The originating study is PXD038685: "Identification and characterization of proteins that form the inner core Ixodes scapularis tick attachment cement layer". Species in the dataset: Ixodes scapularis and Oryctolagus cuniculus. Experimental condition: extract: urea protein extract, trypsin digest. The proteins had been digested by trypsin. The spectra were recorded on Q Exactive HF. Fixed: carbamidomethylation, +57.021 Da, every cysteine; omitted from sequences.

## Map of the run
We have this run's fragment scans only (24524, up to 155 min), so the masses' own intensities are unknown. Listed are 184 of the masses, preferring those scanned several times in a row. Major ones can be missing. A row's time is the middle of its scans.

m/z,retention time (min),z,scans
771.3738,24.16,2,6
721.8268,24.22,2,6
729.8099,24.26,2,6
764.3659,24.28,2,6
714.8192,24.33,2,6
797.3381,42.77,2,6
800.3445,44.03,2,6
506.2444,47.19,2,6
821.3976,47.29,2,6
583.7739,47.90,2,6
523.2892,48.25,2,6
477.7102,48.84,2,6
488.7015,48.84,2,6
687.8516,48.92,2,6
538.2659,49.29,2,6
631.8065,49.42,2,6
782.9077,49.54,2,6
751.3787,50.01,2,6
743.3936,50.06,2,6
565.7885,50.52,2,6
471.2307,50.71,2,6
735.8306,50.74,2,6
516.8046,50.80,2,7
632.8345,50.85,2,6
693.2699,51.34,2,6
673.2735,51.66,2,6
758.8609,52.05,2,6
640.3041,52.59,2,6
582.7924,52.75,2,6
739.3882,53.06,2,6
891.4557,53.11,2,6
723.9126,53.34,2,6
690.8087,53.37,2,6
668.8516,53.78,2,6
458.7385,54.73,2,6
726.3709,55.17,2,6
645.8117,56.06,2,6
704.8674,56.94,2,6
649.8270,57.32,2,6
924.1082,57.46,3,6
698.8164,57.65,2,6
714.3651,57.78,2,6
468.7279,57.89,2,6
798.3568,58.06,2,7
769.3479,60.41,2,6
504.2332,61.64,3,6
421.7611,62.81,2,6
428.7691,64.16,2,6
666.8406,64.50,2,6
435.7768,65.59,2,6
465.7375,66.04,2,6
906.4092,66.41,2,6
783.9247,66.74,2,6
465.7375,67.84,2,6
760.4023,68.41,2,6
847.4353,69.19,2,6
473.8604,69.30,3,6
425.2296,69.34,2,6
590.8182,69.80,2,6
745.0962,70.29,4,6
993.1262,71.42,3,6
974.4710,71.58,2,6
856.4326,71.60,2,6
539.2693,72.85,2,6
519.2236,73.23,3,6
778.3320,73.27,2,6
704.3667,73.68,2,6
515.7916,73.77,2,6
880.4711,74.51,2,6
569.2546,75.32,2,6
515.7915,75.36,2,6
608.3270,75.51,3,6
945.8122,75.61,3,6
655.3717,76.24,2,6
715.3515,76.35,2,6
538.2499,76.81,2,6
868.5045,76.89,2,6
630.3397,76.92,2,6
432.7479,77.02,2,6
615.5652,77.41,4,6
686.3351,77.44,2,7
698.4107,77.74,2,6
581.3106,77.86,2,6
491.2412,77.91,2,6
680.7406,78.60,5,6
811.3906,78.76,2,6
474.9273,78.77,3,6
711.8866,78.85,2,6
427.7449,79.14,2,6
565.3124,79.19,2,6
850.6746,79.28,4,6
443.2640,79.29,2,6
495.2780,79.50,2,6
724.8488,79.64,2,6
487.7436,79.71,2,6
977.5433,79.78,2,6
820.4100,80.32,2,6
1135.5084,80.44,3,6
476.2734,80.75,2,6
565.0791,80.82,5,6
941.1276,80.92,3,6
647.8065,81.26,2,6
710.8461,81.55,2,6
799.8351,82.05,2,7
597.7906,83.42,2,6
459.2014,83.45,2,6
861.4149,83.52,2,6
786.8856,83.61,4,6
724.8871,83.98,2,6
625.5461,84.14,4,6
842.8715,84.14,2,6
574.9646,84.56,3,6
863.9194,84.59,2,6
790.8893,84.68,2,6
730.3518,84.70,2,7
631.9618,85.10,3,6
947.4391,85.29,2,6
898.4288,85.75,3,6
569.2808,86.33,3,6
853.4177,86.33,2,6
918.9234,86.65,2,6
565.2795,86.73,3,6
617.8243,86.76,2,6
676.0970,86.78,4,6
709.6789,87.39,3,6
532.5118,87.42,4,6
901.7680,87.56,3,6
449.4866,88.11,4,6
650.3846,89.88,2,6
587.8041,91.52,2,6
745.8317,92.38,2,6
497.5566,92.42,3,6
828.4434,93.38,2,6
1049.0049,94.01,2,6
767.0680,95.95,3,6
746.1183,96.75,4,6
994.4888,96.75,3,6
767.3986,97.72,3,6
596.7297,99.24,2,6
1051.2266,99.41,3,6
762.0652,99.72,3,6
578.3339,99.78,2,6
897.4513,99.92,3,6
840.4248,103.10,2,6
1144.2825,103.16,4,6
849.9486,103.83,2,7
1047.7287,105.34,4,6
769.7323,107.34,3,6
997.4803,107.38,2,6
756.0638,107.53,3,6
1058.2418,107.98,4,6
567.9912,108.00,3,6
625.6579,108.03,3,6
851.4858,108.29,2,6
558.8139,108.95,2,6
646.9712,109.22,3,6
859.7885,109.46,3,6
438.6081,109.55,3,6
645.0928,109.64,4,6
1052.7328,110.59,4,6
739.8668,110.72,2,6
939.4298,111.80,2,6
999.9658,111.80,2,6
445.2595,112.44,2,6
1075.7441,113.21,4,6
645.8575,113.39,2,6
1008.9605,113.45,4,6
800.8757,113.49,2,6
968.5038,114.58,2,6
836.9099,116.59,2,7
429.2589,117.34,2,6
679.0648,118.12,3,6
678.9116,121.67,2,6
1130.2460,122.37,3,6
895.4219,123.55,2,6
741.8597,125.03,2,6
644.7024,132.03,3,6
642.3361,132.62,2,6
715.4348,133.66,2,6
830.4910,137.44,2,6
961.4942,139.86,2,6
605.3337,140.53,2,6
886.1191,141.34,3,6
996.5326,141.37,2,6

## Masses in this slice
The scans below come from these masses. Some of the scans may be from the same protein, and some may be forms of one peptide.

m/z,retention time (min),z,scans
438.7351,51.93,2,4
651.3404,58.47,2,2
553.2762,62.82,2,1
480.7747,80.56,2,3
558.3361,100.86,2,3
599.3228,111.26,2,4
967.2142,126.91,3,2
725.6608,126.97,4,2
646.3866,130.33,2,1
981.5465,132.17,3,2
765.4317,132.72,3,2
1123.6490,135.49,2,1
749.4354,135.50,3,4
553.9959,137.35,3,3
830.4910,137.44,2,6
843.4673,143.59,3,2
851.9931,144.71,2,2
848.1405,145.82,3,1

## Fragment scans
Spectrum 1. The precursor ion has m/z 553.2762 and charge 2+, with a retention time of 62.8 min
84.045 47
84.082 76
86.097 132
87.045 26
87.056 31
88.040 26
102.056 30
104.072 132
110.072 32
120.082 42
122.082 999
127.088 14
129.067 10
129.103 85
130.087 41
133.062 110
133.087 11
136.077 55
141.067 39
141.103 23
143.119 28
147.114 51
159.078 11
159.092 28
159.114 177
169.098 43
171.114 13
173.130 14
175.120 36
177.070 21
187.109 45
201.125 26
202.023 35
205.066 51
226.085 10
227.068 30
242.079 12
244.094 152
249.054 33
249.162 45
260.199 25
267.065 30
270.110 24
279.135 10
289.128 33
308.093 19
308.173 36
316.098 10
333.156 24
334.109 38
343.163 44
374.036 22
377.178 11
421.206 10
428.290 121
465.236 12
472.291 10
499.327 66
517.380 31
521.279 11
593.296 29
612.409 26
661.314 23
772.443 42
Likeliest peptide: M[+15.9949]GECLAPALK 99%
Protein: Putative cytotoxin-like protein (A0A4D5RLQ6)
Peaks accounted for: imm(E-H2O) at 84.045 | imm(K-NH3) at 84.082 | imm(L/I) at 86.097 | imm(E) at 102.056 | y(1)-H2O at 129.103 | y(1)-NH3 at 130.087 | b(2)-CH4SO at 141.067 | y(1) at 147.114 | a(2) at 177.070 | b(2) at 205.066 | y(2) at 260.199 | b(3)-CH4SO at 270.110 | b(3)-H2O at 316.098 | b(3) at 334.109 | y(4) at 428.290 | y(5) at 499.327 | parent-CH4SO 2+ at 521.279 | y(6) at 612.409 | y(7) at 772.443

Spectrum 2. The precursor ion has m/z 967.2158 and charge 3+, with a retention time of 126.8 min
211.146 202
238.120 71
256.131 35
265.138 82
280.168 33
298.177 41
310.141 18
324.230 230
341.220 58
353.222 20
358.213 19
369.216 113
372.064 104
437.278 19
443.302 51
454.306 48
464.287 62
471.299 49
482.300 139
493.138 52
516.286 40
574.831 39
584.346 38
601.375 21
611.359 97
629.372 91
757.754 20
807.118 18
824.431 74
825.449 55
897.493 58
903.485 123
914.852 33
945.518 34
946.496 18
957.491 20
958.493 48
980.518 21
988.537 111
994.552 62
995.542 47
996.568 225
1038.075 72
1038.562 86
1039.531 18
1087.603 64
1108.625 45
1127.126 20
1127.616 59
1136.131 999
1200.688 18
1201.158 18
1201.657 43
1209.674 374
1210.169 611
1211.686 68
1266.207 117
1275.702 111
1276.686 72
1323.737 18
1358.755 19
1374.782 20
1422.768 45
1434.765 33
Likeliest peptide: ASPLLFPVVGIPFFRFDVPKNAPTNR 90%
Protein: Putative cytotoxin-like protein (A0A4D5RLQ6)
Peaks accounted for: internal PL at 211.146 | b(3)-H2O at 238.120 | b(3) at 256.131 | internal SPL-H2O at 280.168 | internal SPL at 298.177 | internal PLL at 324.230 | a(4) at 341.220 | internal PVVG at 353.222 | internal LFP at 358.213 | b(4) at 369.216 | a(5) at 454.306 | b(5)-H2O at 464.287 | internal PLLF at 471.299 | b(5) at 482.300 | a(6) at 601.375 | b(6)-H2O at 611.359 | b(6) at 629.372 | y(8) at 897.493 | y(15) 2+ at 903.485 | y(17) 2+ at 988.537 | y(9) at 996.568 | y(18) 2+ at 1038.075 | y(19) 2+ at 1087.603 | y(20)-H2O 2+ at 1127.126 | y(20)-NH3 2+ at 1127.616 | y(20) 2+ at 1136.131 | y(21)-NH3 2+ at 1201.158 | y(21)-NH3 2+ iso1 at 1201.657 | y(21) 2+ at 1209.674 | y(21) 2+ iso1 at 1210.169 | y(22) 2+ at 1266.207

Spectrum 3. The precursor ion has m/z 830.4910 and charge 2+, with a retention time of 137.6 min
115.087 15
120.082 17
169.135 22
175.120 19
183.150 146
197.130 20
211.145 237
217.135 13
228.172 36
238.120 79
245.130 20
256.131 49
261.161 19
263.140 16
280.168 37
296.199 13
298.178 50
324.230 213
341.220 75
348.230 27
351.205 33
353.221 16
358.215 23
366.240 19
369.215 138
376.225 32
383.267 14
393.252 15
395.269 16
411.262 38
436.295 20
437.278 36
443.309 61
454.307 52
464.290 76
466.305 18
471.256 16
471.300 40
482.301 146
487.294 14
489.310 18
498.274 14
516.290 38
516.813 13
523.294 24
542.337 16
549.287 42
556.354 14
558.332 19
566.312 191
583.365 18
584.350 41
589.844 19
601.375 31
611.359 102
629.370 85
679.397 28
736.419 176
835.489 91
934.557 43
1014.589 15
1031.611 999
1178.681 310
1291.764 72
Relative to scan 2, the neutral mass is about 1239.66 Da lighter. Recurring here: that scan's b(3), b(4), b(5) and b(6). Shifted by that mass, divided by the ion's charge: that scan's y(21) 2+ to 589.844 (y(10) 2+ here).
Likeliest peptide: ASPLLFPVVGIPFFR 99%
Protein: Putative cytotoxin-like protein (A0A4D5RLQ6)
Peaks accounted for: imm(F) at 120.082 | internal PV-CO at 169.135 | y(1) at 175.120 | internal PL-CO at 183.150 | internal PV at 197.130 | internal PL at 211.145 | internal FP-CO at 217.135 | b(3)-H2O at 238.120 | internal FP at 245.130 | b(3) at 256.131 | internal LF at 261.161 | internal SPL-H2O at 280.168 | internal PVV at 296.199 | internal SPL at 298.178 | internal PLL at 324.230 | a(4) at 341.220 | b(4)-H2O at 351.205 | internal PVVG at 353.221 | internal LFP at 358.215 | b(4) at 369.215 | internal SPLL at 411.262 | a(5) at 454.307 | b(5)-H2O at 464.290 | internal PVVGI at 466.305 | internal PLLF at 471.300 | b(5) at 482.301 | y(4)-NH3 at 549.287 | y(4) at 566.312 | y(10) 2+ at 589.844 | a(6) at 601.375 | b(6)-H2O at 611.359 | b(6) at 629.370 | y(5) at 679.397 | y(6) at 736.419 | y(7) at 835.489 | y(8) at 934.557 | y(9)-NH3 at 1014.589 | y(9) at 1031.611 | y(10) at 1178.681 | y(11) at 1291.764

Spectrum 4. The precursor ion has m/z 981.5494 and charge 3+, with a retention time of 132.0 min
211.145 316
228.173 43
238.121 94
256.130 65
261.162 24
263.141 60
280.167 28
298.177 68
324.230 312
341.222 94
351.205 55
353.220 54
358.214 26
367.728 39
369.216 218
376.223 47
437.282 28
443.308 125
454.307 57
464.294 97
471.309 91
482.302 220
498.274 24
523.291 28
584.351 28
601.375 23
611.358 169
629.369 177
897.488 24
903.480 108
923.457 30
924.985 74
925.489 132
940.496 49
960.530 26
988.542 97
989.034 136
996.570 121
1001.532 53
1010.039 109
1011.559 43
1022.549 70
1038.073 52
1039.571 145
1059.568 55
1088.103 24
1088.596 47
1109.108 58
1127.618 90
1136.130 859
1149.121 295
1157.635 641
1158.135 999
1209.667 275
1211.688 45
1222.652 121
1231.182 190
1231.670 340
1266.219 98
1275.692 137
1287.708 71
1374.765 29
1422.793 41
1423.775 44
Likeliest peptide: unidentified

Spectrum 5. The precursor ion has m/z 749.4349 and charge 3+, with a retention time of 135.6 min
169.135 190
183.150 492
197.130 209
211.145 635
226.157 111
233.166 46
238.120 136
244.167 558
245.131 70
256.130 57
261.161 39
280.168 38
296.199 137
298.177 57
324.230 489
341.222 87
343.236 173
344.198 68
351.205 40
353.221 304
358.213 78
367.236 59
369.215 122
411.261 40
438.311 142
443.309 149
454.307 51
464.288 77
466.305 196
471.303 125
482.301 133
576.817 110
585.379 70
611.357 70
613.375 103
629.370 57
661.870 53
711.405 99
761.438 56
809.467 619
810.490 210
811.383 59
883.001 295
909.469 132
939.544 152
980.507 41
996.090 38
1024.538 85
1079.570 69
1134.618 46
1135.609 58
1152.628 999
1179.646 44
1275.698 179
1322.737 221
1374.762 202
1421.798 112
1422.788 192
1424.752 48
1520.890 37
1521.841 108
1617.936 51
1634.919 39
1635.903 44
Against scan 3, this peptide measures about 586.32 Da heavier. Shared peaks include that scan's b(3), b(4), b(5) and b(6). Shifted by that mass: that scan's y(1) to 761.438 (y(6) here), y(4) to 1152.628 (y(9) here), y(6) to 1322.737 (y(11) here), y(7) to 1421.798 (y(12) here), y(9) to 1617.936 (y(14) here).
Likeliest peptide: ASPLLFPVVGIPFFRFDVPK 99%
Protein: Putative cytotoxin-like protein (A0A4D5RLQ6)
Peaks accounted for: internal PV-CO at 169.135 | internal PL-CO at 183.150 | internal PV at 197.130 | internal PL at 211.145 | y(2)-H2O at 226.157 | internal LF-CO at 233.166 | b(3)-H2O at 238.120 | y(2) at 244.167 | internal FP at 245.131 | b(3) at 256.130 | internal LF at 261.161 | internal SPL-H2O at 280.168 | internal PVV at 296.199 | internal SPL at 298.177 | internal PLL at 324.230 | a(4) at 341.222 | y(3) at 343.236 | internal FPV at 344.198 | b(4)-H2O at 351.205 | internal PVVG at 353.221 | internal LFP at 358.213 | internal VGIP at 367.236 | b(4) at 369.215 | internal SPLL at 411.261 | a(5) at 454.307 | b(5)-H2O at 464.288 | internal PVVGI at 466.305 | internal PLLF at 471.303 | b(5) at 482.301 | y(9) 2+ at 576.817 | b(6)-H2O at 611.357 | b(6) at 629.370 | y(11) 2+ at 661.870 | y(12) 2+ at 711.405 | y(6) at 761.438 | y(14) 2+ at 809.467 | y(15) 2+ at 883.001 | y(16) 2+ at 939.544 | y(17) 2+ at 996.090 | y(9)-H2O at 1134.618 | y(9)-NH3 at 1135.609 | y(9) at 1152.628 | y(11) at 1322.737 | y(12) at 1421.798 | y(14) at 1617.936

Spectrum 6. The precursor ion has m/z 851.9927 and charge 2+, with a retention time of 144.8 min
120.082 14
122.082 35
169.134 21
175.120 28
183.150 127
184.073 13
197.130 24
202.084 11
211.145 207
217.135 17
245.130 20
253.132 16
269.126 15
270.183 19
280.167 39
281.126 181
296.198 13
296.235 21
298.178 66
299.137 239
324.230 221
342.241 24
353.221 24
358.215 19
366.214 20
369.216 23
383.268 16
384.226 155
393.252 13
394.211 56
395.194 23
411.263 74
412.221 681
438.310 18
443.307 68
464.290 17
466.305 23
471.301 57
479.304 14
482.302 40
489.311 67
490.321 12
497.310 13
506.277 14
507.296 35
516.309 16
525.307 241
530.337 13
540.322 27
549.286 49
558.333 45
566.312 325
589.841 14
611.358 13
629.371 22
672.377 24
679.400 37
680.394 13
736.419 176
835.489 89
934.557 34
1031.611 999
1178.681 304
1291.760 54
Compared with scan 3, this peptide measures about 43.00 Da heavier. Shared peaks include scan 3's y(5), y(6), y(7), y(8), y(9), y(10), y(10) 2+ and y(11). Moved by the same mass: scan 3's b(3) to 299.137, b(4) to 412.221, b(5) to 525.307, b(6) to 672.377.
Likeliest peptide: [+43.0058]-ASPLLFPVVGIPFFR 85%
Protein: Putative cytotoxin-like protein (A0A4D5RLQ6)
Peaks accounted for: imm(F) at 120.082 | internal PV-CO at 169.134 | y(1) at 175.120 | internal PL-CO at 183.150 | b(2)-H2O at 184.073 | internal PV at 197.130 | b(2) at 202.084 | internal PL at 211.145 | internal FP-CO at 217.135 | internal FP at 245.130 | internal VGI at 270.183 | internal SPL-H2O at 280.167 | b(3)-H2O at 281.126 | internal PVV at 296.198 | internal SPL at 298.178 | b(3) at 299.137 | internal PLL at 324.230 | internal PVVG at 353.221 | internal LFP at 358.215 | a(4) at 384.226 | b(4)-H2O at 394.211 | internal SPLL at 411.263 | b(4) at 412.221 | internal PVVGI at 466.305 | internal PLLF at 471.301 | a(5) at 497.310 | b(5)-H2O at 507.296 | y(9) 2+ at 516.309 | b(5) at 525.307 | y(4)-NH3 at 549.286 | y(4) at 566.312 | y(10) 2+ at 589.841 | b(6) at 672.377 | y(5) at 679.400 | y(6) at 736.419 | y(7) at 835.489 | y(8) at 934.557 | y(9) at 1031.611 | y(10) at 1178.681 | y(11) at 1291.760

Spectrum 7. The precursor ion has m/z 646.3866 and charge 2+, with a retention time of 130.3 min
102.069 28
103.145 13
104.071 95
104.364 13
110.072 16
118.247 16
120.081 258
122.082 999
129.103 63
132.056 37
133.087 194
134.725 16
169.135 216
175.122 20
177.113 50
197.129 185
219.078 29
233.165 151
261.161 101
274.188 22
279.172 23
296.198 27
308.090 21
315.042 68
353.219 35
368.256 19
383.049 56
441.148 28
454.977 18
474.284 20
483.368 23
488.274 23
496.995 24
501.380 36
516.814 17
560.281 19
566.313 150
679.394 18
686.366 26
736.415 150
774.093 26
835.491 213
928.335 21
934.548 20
Compared with scan 3, the neutral mass is about 368.21 Da lighter. The peaks in common include scan 3's y(1), y(4), y(5), y(6), y(7) and y(8). Moved by the same mass: scan 3's b(6) to 261.161 (b(2) here).
Likeliest peptide: LFPVVGIPFFR 99%
Protein: Putative cytotoxin-like protein (A0A4D5RLQ6)
Peaks accounted for: imm(F) at 120.081 | y(1) at 175.122 | a(2) at 233.165 | b(2) at 261.161 | internal PVV at 296.198 | internal PVVG at 353.219 | y(4) at 566.313 | y(5) at 679.394 | y(6) at 736.415 | y(7) at 835.491 | y(8) at 934.548

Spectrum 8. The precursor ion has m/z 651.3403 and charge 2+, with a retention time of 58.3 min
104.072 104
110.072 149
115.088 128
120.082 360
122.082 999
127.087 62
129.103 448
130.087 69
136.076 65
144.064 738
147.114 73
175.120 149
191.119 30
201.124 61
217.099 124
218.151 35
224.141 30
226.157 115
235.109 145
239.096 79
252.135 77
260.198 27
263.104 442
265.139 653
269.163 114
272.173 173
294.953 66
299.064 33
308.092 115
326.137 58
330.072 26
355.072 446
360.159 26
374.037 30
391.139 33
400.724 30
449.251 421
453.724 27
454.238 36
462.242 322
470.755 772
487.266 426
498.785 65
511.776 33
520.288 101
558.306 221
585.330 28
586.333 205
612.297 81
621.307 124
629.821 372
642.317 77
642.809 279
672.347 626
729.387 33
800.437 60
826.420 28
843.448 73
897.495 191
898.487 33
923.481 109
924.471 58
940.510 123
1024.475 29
Likeliest peptide: FDVPK[+43.0058]NAPTNR 90%
Protein: Putative cytotoxin-like protein (A0A4D5RLQ6)
Peaks accounted for: imm(F) at 120.082 | y(1) at 175.120 | a(2) at 235.109 | b(2) at 263.104 | y(8)-NH3 2+ at 462.242 | y(8) 2+ at 470.755 | y(4) at 487.266 | y(9)-NH3 2+ at 511.776 | y(9) 2+ at 520.288 | y(5) at 558.306 | y(6) at 672.347 | y(7)-NH3 at 826.420 | y(7) at 843.448 | y(8)-NH3 at 923.481 | y(8) at 940.510

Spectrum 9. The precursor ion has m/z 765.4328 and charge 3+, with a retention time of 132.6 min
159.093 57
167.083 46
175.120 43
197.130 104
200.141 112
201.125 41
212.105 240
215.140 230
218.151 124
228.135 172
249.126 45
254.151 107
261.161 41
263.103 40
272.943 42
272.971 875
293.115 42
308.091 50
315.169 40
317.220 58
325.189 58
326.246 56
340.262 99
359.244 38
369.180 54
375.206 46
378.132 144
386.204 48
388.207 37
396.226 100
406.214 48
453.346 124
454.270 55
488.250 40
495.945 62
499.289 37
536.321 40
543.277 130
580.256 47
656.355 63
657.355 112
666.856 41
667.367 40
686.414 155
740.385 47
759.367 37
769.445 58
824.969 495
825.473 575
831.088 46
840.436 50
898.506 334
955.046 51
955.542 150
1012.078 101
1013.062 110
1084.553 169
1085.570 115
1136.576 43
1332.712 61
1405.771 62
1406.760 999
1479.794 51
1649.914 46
Likeliest peptide: ASLNLFPVVRIPFFNFDVAK 90%
Protein: a variant or close relative of Putative cytotoxin-like protein (A0A4D5RLQ6)
Peaks accounted for: y(2)-H2O at 200.141 | y(2)-NH3 at 201.125 | y(2) at 218.151 | b(3)-H2O at 254.151 | internal SLN at 315.169 | y(3) at 317.220 | b(4)-NH3 at 369.180 | internal NLF at 375.206 | b(4) at 386.204 | b(5) at 499.289 | y(14) 2+ at 824.969 | y(14) 2+ iso1 at 825.473 | y(7) at 840.436 | y(15) 2+ at 898.506 | y(16) 2+ at 955.046 | y(17) 2+ at 1012.078 | y(9) at 1084.553

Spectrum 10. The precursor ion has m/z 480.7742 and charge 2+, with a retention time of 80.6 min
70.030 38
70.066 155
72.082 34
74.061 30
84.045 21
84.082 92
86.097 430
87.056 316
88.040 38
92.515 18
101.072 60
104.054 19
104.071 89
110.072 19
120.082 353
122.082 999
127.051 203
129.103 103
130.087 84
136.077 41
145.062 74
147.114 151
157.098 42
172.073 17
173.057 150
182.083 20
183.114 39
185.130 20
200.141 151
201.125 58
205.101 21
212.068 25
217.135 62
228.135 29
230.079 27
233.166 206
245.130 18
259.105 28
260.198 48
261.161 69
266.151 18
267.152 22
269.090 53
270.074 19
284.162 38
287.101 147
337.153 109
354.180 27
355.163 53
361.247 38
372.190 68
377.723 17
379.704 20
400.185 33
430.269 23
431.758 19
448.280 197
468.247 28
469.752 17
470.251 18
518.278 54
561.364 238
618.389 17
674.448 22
Likeliest peptide: GDNILSTLK 99%
Protein: Putative cytotoxin-like protein (A0A4D5RLQ6)
Peaks accounted for: imm(T) at 74.061 | imm(K-NH3) at 84.082 | imm(L/I) at 86.097 | imm(N) at 87.056 | imm(D) at 88.040 | y(1)-H2O at 129.103 | y(1)-NH3 at 130.087 | a(2) at 145.062 | y(1) at 147.114 | b(2) at 173.057 | a(3) at 259.105 | y(2) at 260.198 | b(3)-H2O at 269.090 | b(3)-NH3 at 270.074 | b(3) at 287.101 | y(3) at 361.247 | a(4) at 372.190 | b(4) at 400.185 | y(4)-H2O at 430.269 | y(4) at 448.280 | y(5) at 561.364 | y(6) at 674.448

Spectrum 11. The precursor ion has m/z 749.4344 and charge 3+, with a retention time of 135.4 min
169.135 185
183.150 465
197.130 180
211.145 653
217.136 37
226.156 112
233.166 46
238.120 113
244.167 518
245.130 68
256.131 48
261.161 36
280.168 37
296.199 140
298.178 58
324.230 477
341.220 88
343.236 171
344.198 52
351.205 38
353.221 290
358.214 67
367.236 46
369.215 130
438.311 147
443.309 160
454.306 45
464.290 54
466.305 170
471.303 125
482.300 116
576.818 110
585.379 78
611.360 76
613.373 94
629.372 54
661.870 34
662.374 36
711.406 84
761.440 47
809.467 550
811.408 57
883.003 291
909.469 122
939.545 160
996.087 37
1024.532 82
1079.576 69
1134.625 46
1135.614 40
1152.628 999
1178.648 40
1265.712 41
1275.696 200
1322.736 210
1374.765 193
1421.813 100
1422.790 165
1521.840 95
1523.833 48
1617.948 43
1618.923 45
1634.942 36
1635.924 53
Same precursor as scan 5 and at about the same time. The peaks in common include scan 5's y(11), y(11) 2+, y(12), y(12) 2+, y(14) 2+, y(15) 2+, y(16) 2+ and y(17) 2+.
Likeliest peptide: ASPLLFPVVGIPFFRFDVPK 99%
Protein: Putative cytotoxin-like protein (A0A4D5RLQ6)
Peaks accounted for: internal PV-CO at 169.135 | internal PL-CO at 183.150 | internal PV at 197.130 | internal PL at 211.145 | internal FP-CO at 217.136 | y(2)-H2O at 226.156 | internal LF-CO at 233.166 | b(3)-H2O at 238.120 | y(2) at 244.167 | internal FP at 245.130 | b(3) at 256.131 | internal LF at 261.161 | internal SPL-H2O at 280.168 | internal PVV at 296.199 | internal SPL at 298.178 | internal PLL at 324.230 | a(4) at 341.220 | y(3) at 343.236 | internal FPV at 344.198 | b(4)-H2O at 351.205 | internal PVVG at 353.221 | internal LFP at 358.214 | internal VGIP at 367.236 | b(4) at 369.215 | a(5) at 454.306 | b(5)-H2O at 464.290 | internal PVVGI at 466.305 | internal PLLF at 471.303 | b(5) at 482.300 | y(9) 2+ at 576.818 | b(6)-H2O at 611.360 | b(6) at 629.372 | y(11) 2+ at 661.870 | y(11) 2+ iso1 at 662.374 | y(12) 2+ at 711.406 | y(6) at 761.440 | y(14) 2+ at 809.467 | y(15) 2+ at 883.003 | y(16) 2+ at 939.545 | y(17) 2+ at 996.087 | y(9)-H2O at 1134.625 | y(9) at 1152.628 | y(10) at 1265.712 | y(11) at 1322.736 | y(12) at 1421.813

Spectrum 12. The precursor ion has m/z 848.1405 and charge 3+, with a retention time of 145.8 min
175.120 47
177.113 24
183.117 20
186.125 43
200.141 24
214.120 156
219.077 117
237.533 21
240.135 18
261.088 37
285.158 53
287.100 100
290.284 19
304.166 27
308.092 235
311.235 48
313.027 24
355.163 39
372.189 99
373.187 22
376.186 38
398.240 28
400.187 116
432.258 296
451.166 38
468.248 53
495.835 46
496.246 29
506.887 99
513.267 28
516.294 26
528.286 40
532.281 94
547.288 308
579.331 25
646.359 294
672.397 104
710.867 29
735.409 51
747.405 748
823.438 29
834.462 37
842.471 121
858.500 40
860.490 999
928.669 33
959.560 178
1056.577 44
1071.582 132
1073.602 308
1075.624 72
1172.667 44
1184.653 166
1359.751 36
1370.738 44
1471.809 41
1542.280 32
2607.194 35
Likeliest peptide: GDNILSTLKEIWVNVLTVDSVAR 99%
Protein: Putative cytotoxin-like protein (A0A4D5RLQ6)
Peaks accounted for: y(1) at 175.120 | internal VN-CO at 186.125 | internal VN at 214.120 | b(3) at 287.100 | a(4) at 372.189 | b(4) at 400.187 | y(4) at 432.258 | b(5)-NH3 at 496.246 | b(5) at 513.267 | internal EIWV at 528.286 | y(5) at 547.288 | y(6) at 646.359 | b(13) 2+ at 735.409 | y(7) at 747.405 | parent-NH3 3+ at 842.471 | y(8) at 860.490 | y(9) at 959.560 | y(10)-NH3 at 1056.577 | b(10) at 1071.582 | y(10) at 1073.602 | y(11) at 1172.667 | b(11) at 1184.653 | b(12) at 1370.738

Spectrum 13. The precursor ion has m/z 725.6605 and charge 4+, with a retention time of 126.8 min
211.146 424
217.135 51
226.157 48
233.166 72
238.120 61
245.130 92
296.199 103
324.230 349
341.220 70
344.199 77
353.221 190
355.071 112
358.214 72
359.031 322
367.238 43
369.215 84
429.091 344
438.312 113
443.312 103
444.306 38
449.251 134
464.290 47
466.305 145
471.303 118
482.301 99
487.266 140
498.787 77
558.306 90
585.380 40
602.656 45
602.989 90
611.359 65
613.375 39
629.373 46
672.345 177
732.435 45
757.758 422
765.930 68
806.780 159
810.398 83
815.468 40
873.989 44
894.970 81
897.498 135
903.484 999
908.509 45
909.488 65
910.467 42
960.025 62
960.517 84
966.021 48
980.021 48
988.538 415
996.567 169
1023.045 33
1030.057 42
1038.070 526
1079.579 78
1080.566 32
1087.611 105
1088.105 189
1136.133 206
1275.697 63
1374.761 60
Same neutral mass as scan 2, in a different charge state and at about the same time. Shared peaks include scan 2's b(6), y(8), y(9), y(15) 2+, y(17) 2+, y(18) 2+, y(19) 2+ and y(20) 2+.
Likeliest peptide: ASPLLFPVVGIPFFRFDVPKNAPTNR 99%
Protein: Putative cytotoxin-like protein (A0A4D5RLQ6)
Peaks accounted for: internal PL at 211.146 | internal FP-CO at 217.135 | internal PK at 226.157 | b(3)-H2O at 238.120 | internal FP at 245.130 | internal PVV at 296.199 | internal PLL at 324.230 | a(4) at 341.220 | internal FPV at 344.199 | internal PVVG at 353.221 | internal LFP at 358.214 | internal VGIP at 367.238 | b(4) at 369.215 | y(8) 2+ at 449.251 | b(5)-H2O at 464.290 | internal PVVGI at 466.305 | internal PLLF at 471.303 | b(5) at 482.301 | y(4) at 487.266 | y(9) 2+ at 498.787 | y(5) at 558.306 | y(15) 3+ at 602.656 | y(15) 3+ iso1 at 602.989 | b(6)-H2O at 611.359 | b(6) at 629.373 | y(6) at 672.345 | y(20) 3+ at 757.758 | y(21) 3+ at 806.780 | internal PFFRFD at 810.398 | y(15)-NH3 2+ at 894.970 | y(8) at 897.498 | y(15) 2+ at 903.484 | y(16) 2+ at 960.025 | y(17)-NH3 2+ at 980.021 | y(17) 2+ at 988.538 | y(9) at 996.567 | y(18) 2+ at 1038.070 | y(19) 2+ at 1087.611 | y(19) 2+ iso1 at 1088.105 | y(20) 2+ at 1136.133

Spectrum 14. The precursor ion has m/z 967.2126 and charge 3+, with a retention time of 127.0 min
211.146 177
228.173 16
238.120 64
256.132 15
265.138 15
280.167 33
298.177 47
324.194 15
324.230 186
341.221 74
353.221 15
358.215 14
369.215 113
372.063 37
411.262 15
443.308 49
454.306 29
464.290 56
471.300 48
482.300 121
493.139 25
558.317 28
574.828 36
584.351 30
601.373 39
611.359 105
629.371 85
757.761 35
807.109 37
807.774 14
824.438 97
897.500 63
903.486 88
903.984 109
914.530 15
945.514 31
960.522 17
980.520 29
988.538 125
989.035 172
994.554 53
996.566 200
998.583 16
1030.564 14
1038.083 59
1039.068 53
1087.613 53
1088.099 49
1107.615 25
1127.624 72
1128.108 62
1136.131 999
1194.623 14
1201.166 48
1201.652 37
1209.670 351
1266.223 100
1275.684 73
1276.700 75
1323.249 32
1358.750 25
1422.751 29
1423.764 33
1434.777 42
The same neutral mass as scan 13, in a different charge state and at about the same time. The peaks in common include scan 13's b(6), y(8), y(9), y(15) 2+, y(17) 2+, y(18) 2+, y(19) 2+ and y(20) 2+.
Likeliest peptide: ASPLLFPVVGIPFFRFDVPKNAPTNR 90%
Protein: Putative cytotoxin-like protein (A0A4D5RLQ6)
Peaks accounted for: internal PL at 211.146 | b(3)-H2O at 238.120 | b(3) at 256.132 | internal SPL-H2O at 280.167 | internal SPL at 298.177 | internal PLL at 324.230 | a(4) at 341.221 | internal PVVG at 353.221 | internal LFP at 358.215 | b(4) at 369.215 | internal SPLL at 411.262 | a(5) at 454.306 | b(5)-H2O at 464.290 | internal PLLF at 471.300 | b(5) at 482.300 | a(6) at 601.373 | b(6)-H2O at 611.359 | b(6) at 629.371 | y(8) at 897.500 | y(15) 2+ at 903.486 | y(15) 2+ iso1 at 903.984 | y(24) 3+ at 914.530 | y(17) 2+ at 988.538 | y(17) 2+ iso1 at 989.035 | y(9) at 996.566 | y(18) 2+ at 1038.083 | y(19) 2+ at 1087.613 | y(20)-NH3 2+ at 1127.624 | y(20) 2+ at 1136.131 | y(21)-NH3 2+ at 1201.166 | y(21) 2+ at 1209.670 | y(22) 2+ at 1266.223

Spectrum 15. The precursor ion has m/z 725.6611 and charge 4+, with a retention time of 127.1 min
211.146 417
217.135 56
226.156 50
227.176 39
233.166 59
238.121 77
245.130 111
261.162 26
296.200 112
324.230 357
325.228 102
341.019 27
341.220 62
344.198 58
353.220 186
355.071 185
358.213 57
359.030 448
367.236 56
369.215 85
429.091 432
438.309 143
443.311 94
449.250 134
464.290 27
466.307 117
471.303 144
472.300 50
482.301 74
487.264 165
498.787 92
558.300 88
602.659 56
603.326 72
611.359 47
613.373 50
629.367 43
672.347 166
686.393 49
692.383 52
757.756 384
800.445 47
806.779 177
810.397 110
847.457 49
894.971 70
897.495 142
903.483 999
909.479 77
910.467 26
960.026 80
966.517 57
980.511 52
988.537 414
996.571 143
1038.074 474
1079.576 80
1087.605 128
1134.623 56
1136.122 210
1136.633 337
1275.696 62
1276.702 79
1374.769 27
The same neutral mass as scan 14, at another charge and at about the same time. Shared peaks include that scan's b(6), y(8), y(9), y(15) 2+, y(17) 2+, y(18) 2+, y(19) 2+ and y(20) 2+.
Likeliest peptide: ASPLLFPVVGIPFFRFDVPKNAPTNR 99%
Protein: Putative cytotoxin-like protein (A0A4D5RLQ6)
Peaks accounted for: internal PL at 211.146 | internal FP-CO at 217.135 | internal PK at 226.156 | internal LL at 227.176 | internal LF-CO at 233.166 | b(3)-H2O at 238.121 | internal FP at 245.130 | internal LF at 261.162 | internal PVV at 296.200 | internal PLL at 324.230 | internal VPK at 325.228 | a(4) at 341.220 | internal FPV at 344.198 | internal PVVG at 353.220 | internal LFP at 358.213 | internal VGIP at 367.236 | b(4) at 369.215 | y(8) 2+ at 449.250 | b(5)-H2O at 464.290 | internal PVVGI at 466.307 | internal PLLF at 471.303 | b(5) at 482.301 | y(4) at 487.264 | y(9) 2+ at 498.787 | y(5) at 558.300 | y(15) 3+ at 602.659 | b(6)-H2O at 611.359 | b(6) at 629.367 | y(6) at 672.347 | y(18) 3+ at 692.383 | y(20) 3+ at 757.756 | y(7) at 800.445 | y(21) 3+ at 806.779 | internal PFFRFD at 810.397 | y(15)-NH3 2+ at 894.971 | y(8) at 897.495 | y(15) 2+ at 903.483 | y(16) 2+ at 960.026 | y(17) 2+ at 988.537 | y(9) at 996.571 | y(18) 2+ at 1038.074 | y(19) 2+ at 1087.605 | y(20) 2+ at 1136.122 | y(20) 2+ iso1 at 1136.633

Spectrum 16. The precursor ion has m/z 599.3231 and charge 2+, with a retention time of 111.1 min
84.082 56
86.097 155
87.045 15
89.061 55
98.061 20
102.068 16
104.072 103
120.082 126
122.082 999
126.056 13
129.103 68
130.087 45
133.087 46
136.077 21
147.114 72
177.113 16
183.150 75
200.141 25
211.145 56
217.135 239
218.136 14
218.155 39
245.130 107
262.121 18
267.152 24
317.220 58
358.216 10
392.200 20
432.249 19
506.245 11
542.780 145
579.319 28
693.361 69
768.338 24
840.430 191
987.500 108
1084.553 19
Relative to scan 9, this peptide measures about 1096.64 Da lighter. Shared peaks include that scan's y(3), y(7) and y(9).
Likeliest peptide: IPFFNFDVAK 99%
Protein: a variant or close relative of Putative cytotoxin-like protein (A0A4D5RLQ6)
Peaks accounted for: imm(K-NH3) at 84.082 | imm(L/I) at 86.097 | imm(F) at 120.082 | y(1)-H2O at 129.103 | y(1)-NH3 at 130.087 | y(1) at 147.114 | a(2) at 183.150 | y(2)-H2O at 200.141 | b(2) at 211.145 | y(3) at 317.220 | b(3) at 358.216 | internal PFF at 392.200 | y(4) at 432.249 | internal PFFN at 506.245 | y(9) 2+ at 542.780 | y(5) at 579.319 | y(6) at 693.361 | internal PFFNFD at 768.338 | y(7) at 840.430 | y(8) at 987.500 | y(9) at 1084.553

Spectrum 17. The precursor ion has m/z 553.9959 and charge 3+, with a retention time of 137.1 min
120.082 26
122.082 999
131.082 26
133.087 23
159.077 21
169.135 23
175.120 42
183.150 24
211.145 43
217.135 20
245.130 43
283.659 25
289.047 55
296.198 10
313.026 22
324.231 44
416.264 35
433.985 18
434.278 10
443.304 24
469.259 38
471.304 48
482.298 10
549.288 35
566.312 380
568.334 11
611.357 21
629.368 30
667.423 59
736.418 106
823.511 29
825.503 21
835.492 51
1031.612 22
The same neutral mass as scan 3, at another charge and at about the same time. Shared peaks include scan 3's b(5), b(6), y(1), y(4), y(6), y(7) and y(9).
Likeliest peptide: ASPLLFPVVGIPFFR 99%
Protein: Putative cytotoxin-like protein (A0A4D5RLQ6)
Peaks accounted for: imm(F) at 120.082 | a(2) at 131.082 | b(2) at 159.077 | y(1) at 175.120 | y(4) 2+ at 283.659 | internal PVV at 296.198 | internal PLL at 324.231 | y(3) at 469.259 | b(5) at 482.298 | y(4)-NH3 at 549.288 | y(4) at 566.312 | b(6)-H2O at 611.357 | b(6) at 629.368 | internal PLLFPV at 667.423 | y(6) at 736.418 | y(7) at 835.492 | y(9) at 1031.612

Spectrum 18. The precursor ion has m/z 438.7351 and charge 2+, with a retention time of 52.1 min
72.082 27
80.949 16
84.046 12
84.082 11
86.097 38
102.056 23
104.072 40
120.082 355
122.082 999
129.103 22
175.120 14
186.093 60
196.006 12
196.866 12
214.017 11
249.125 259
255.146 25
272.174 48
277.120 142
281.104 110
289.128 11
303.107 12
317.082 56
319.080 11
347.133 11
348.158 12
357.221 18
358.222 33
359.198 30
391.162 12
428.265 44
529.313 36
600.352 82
Likeliest peptide: FEATGVPR 99%
Protein: a variant or close relative of Putative cytotoxin-like protein (A0A4D5RLQ6)
Peaks accounted for: imm(V) at 72.082 | imm(E-H2O) at 84.046 | imm(E) at 102.056 | imm(F) at 120.082 | y(1) at 175.120 | a(2) at 249.125 | y(2)-NH3 at 255.146 | y(2) at 272.174 | b(2) at 277.120 | b(3) at 348.158 | y(4) at 428.265 | y(5) at 529.313 | y(6) at 600.352

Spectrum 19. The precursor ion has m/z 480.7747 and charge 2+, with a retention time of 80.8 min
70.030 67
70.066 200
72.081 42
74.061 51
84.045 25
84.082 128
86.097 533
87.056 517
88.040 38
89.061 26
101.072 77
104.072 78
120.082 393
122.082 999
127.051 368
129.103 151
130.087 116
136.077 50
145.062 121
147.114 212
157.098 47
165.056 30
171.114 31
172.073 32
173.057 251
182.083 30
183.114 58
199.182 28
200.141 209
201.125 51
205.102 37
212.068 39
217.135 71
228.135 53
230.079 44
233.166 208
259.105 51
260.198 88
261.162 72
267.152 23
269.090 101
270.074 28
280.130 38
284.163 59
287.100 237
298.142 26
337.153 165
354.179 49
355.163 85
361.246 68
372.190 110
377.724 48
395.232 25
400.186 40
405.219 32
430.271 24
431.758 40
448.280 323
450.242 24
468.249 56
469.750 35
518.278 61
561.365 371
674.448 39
Same precursor as scan 10 and at about the same time. The peaks in common include scan 10's b(3), b(4), y(1), y(2), y(3), y(4), y(5) and y(6).
Likeliest peptide: GDNILSTLK 99%
Protein: Putative cytotoxin-like protein (A0A4D5RLQ6)
Peaks accounted for: imm(T) at 74.061 | imm(K-NH3) at 84.082 | imm(L/I) at 86.097 | imm(N) at 87.056 | imm(D) at 88.040 | y(1)-H2O at 129.103 | y(1)-NH3 at 130.087 | a(2) at 145.062 | y(1) at 147.114 | b(2) at 173.057 | a(3) at 259.105 | y(2) at 260.198 | b(3)-H2O at 269.090 | b(3)-NH3 at 270.074 | b(3) at 287.100 | y(3) at 361.246 | a(4) at 372.190 | b(4) at 400.186 | y(4)-H2O at 430.271 | y(4) at 448.280 | y(5) at 561.365 | y(6) at 674.448

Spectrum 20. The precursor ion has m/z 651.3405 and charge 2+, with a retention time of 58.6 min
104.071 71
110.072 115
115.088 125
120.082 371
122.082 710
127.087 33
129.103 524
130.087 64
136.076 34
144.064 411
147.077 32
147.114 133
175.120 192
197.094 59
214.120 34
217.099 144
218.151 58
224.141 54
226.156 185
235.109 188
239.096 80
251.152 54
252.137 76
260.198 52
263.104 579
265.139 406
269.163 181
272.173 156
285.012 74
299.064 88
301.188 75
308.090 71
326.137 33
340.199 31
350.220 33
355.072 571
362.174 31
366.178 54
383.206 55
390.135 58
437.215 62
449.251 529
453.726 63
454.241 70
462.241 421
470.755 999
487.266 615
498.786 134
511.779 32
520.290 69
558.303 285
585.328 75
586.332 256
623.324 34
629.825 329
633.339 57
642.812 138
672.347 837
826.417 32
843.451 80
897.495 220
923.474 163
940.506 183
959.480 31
The same precursor as scan 8 and at about the same time. Recurring here: that scan's y(1), y(4), y(5), y(6), y(7), y(8), y(8) 2+ and y(9) 2+.
Likeliest peptide: FDVPK[+43.0058]NAPTNR 90%
Protein: Putative cytotoxin-like protein (A0A4D5RLQ6)
Peaks accounted for: imm(F) at 120.082 | y(1) at 175.120 | a(2) at 235.109 | b(2) at 263.104 | internal PK[+43.0058] at 269.163 | b(3) at 362.174 | internal PK[+43.0058]N at 383.206 | internal PK[+43.0058]NA at 454.241 | y(8)-NH3 2+ at 462.241 | y(8) 2+ at 470.755 | y(4) at 487.266 | y(9)-NH3 2+ at 511.779 | y(9) 2+ at 520.290 | y(5) at 558.303 | y(6) at 672.347 | y(7)-NH3 at 826.417 | y(7) at 843.451 | y(8)-NH3 at 923.474 | y(8) at 940.506

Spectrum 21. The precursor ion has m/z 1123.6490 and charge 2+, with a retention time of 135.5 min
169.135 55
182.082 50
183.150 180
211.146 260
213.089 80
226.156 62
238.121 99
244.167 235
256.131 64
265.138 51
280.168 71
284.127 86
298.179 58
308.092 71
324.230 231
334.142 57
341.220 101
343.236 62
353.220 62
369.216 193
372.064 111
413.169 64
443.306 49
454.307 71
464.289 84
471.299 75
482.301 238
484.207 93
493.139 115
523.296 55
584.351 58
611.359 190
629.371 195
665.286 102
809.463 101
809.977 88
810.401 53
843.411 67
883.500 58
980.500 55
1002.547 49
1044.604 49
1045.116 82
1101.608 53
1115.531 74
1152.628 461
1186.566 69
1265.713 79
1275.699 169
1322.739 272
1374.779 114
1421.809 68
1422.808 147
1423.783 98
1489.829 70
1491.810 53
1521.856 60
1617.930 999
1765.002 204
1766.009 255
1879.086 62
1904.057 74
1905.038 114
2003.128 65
Same neutral mass as scan 5, in a different charge state and at about the same time. Recurring here: scan 5's b(6), y(2), y(3), y(9), y(11), y(12), y(14) and y(14) 2+.
Likeliest peptide: ASPLLFPVVGIPFFRFDVPK 99%
Protein: Putative cytotoxin-like protein (A0A4D5RLQ6)
Peaks accounted for: internal PL-CO at 183.150 | internal PL at 211.146 | y(2)-H2O at 226.156 | b(3)-H2O at 238.121 | y(2) at 244.167 | b(3) at 256.131 | internal SPL-H2O at 280.168 | internal SPL at 298.179 | internal PLL at 324.230 | a(4) at 341.220 | y(3) at 343.236 | internal PVVG at 353.220 | b(4) at 369.216 | a(5) at 454.307 | b(5)-H2O at 464.289 | internal PLLF at 471.299 | b(5) at 482.301 | b(6)-H2O at 611.359 | b(6) at 629.371 | y(14) 2+ at 809.463 | internal PFFRFD at 810.401 | y(18) 2+ at 1044.604 | y(9) at 1152.628 | y(10) at 1265.713 | y(11) at 1322.739 | y(12) at 1421.809 | y(14) at 1617.930 | y(15) at 1765.002 | y(15) iso1 at 1766.009 | b(17) at 1904.057 | b(18) at 2003.128

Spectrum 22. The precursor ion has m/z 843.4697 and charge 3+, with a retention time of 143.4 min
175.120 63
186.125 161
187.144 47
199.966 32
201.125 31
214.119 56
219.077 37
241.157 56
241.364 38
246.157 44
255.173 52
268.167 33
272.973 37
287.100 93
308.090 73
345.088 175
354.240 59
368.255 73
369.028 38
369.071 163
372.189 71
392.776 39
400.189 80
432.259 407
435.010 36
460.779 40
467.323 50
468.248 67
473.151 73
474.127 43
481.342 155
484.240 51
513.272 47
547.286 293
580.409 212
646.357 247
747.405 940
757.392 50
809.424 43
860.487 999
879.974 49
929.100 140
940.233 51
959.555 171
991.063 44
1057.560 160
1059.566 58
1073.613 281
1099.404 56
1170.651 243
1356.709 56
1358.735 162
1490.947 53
Likeliest peptide: GDNLLSSLKEIWVNVLTVDSVAR 99%
Protein: a variant or close relative of Putative cytotoxin-like protein (A0A4D5RLQ6)
Peaks accounted for: y(1) at 175.120 | internal VN-CO at 186.125 | internal LS at 201.125 | internal VN at 214.119 | y(2) at 246.157 | b(3) at 287.100 | a(4) at 372.189 | b(4) at 400.189 | y(4) at 432.259 | b(5) at 513.272 | y(5) at 547.286 | y(6) at 646.357 | y(7) at 747.405 | y(8) at 860.487 | y(9) at 959.555 | b(10) at 1057.560 | y(10) at 1073.613 | b(11) at 1170.651 | b(12) at 1356.709 | y(12) at 1358.735

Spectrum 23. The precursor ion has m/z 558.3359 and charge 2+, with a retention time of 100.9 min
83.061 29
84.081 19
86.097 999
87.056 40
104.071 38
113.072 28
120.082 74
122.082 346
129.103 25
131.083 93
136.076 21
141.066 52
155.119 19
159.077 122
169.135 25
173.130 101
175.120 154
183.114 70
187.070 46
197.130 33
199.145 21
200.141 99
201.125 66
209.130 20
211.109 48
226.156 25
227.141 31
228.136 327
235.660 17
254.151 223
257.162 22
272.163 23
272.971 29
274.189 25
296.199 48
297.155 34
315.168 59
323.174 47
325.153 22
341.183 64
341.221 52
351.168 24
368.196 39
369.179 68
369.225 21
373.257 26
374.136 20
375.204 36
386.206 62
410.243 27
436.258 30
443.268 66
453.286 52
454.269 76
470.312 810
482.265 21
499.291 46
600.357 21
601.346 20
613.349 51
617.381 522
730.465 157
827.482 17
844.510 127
Likeliest peptide: ASLNLFPVVR 99%
Protein: a variant or close relative of Putative cytotoxin-like protein (A0A4D5RLQ6)
Peaks accounted for: imm(L/I) at 86.097 | imm(N) at 87.056 | imm(F) at 120.082 | a(2) at 131.083 | b(2)-H2O at 141.066 | b(2) at 159.077 | internal PV-CO at 169.135 | internal SL-CO at 173.130 | y(1) at 175.120 | internal SL-H2O at 183.114 | internal PV at 197.130 | internal VV at 199.145 | internal LN-CO at 200.141 | internal SL at 201.125 | internal LN at 228.136 | b(3)-H2O at 254.151 | y(2)-NH3 at 257.162 | b(3) at 272.163 | y(2) at 274.189 | internal PVV at 296.199 | internal SLN-H2O at 297.155 | internal SLN at 315.168 | internal LNL at 341.221 | b(4)-H2O at 368.196 | b(4)-NH3 at 369.179 | y(3) at 373.257 | internal NLF at 375.204 | b(4) at 386.206 | internal FPVV at 443.268 | y(4)-NH3 at 453.286 | y(4) at 470.312 | b(5)-NH3 at 482.265 | b(5) at 499.291 | y(5)-NH3 at 600.357 | y(5) at 617.381 | y(6) at 730.465 | y(7)-NH3 at 827.482 | y(7) at 844.510

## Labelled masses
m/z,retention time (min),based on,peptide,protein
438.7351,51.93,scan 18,FEATGVPR,a variant or close relative of Putative cytotoxin-like protein (A0A4D5RLQ6)
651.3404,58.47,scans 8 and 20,FDVPK[+43.0058]NAPTNR,Putative cytotoxin-like protein (A0A4D5RLQ6)
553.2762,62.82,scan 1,M[+15.9949]GECLAPALK,Putative cytotoxin-like protein (A0A4D5RLQ6)
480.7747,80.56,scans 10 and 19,GDNILSTLK,Putative cytotoxin-like protein (A0A4D5RLQ6)
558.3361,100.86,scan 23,ASLNLFPVVR,a variant or close relative of Putative cytotoxin-like protein (A0A4D5RLQ6)
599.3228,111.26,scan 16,IPFFNFDVAK,a variant or close relative of Putative cytotoxin-like protein (A0A4D5RLQ6)
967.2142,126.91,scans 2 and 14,ASPLLFPVVGIPFFRFDVPKNAPTNR,Putative cytotoxin-like protein (A0A4D5RLQ6)
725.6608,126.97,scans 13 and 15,ASPLLFPVVGIPFFRFDVPKNAPTNR,Putative cytotoxin-like protein (A0A4D5RLQ6)
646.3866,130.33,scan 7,LFPVVGIPFFR,Putative cytotoxin-like protein (A0A4D5RLQ6)
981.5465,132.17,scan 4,unknown,-
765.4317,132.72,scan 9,ASLNLFPVVRIPFFNFDVAK,a variant or close relative of Putative cytotoxin-like protein (A0A4D5RLQ6)
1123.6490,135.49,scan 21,ASPLLFPVVGIPFFRFDVPK,Putative cytotoxin-like protein (A0A4D5RLQ6)
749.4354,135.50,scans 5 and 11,ASPLLFPVVGIPFFRFDVPK,Putative cytotoxin-like protein (A0A4D5RLQ6)
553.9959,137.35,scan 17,ASPLLFPVVGIPFFR,Putative cytotoxin-like protein (A0A4D5RLQ6)
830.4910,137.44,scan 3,ASPLLFPVVGIPFFR,Putative cytotoxin-like protein (A0A4D5RLQ6)
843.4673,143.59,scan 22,GDNLLSSLKEIWVNVLTVDSVAR,a variant or close relative of Putative cytotoxin-like protein (A0A4D5RLQ6)
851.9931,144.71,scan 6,[+43.0058]-ASPLLFPVVGIPFFR,Putative cytotoxin-like protein (A0A4D5RLQ6)
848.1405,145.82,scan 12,GDNILSTLKEIWVNVLTVDSVAR,Putative cytotoxin-like protein (A0A4D5RLQ6)

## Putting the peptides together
- Scans 1, 2, 3, 5, 6, 7, 8, 9, 10, 11, 12, 13, 14, 15, 16, 17, 18, 19, 20, 21, 22 and 23: 13 peptides of Putative cytotoxin-like protein (A0A4D5RLQ6) or of its close relatives.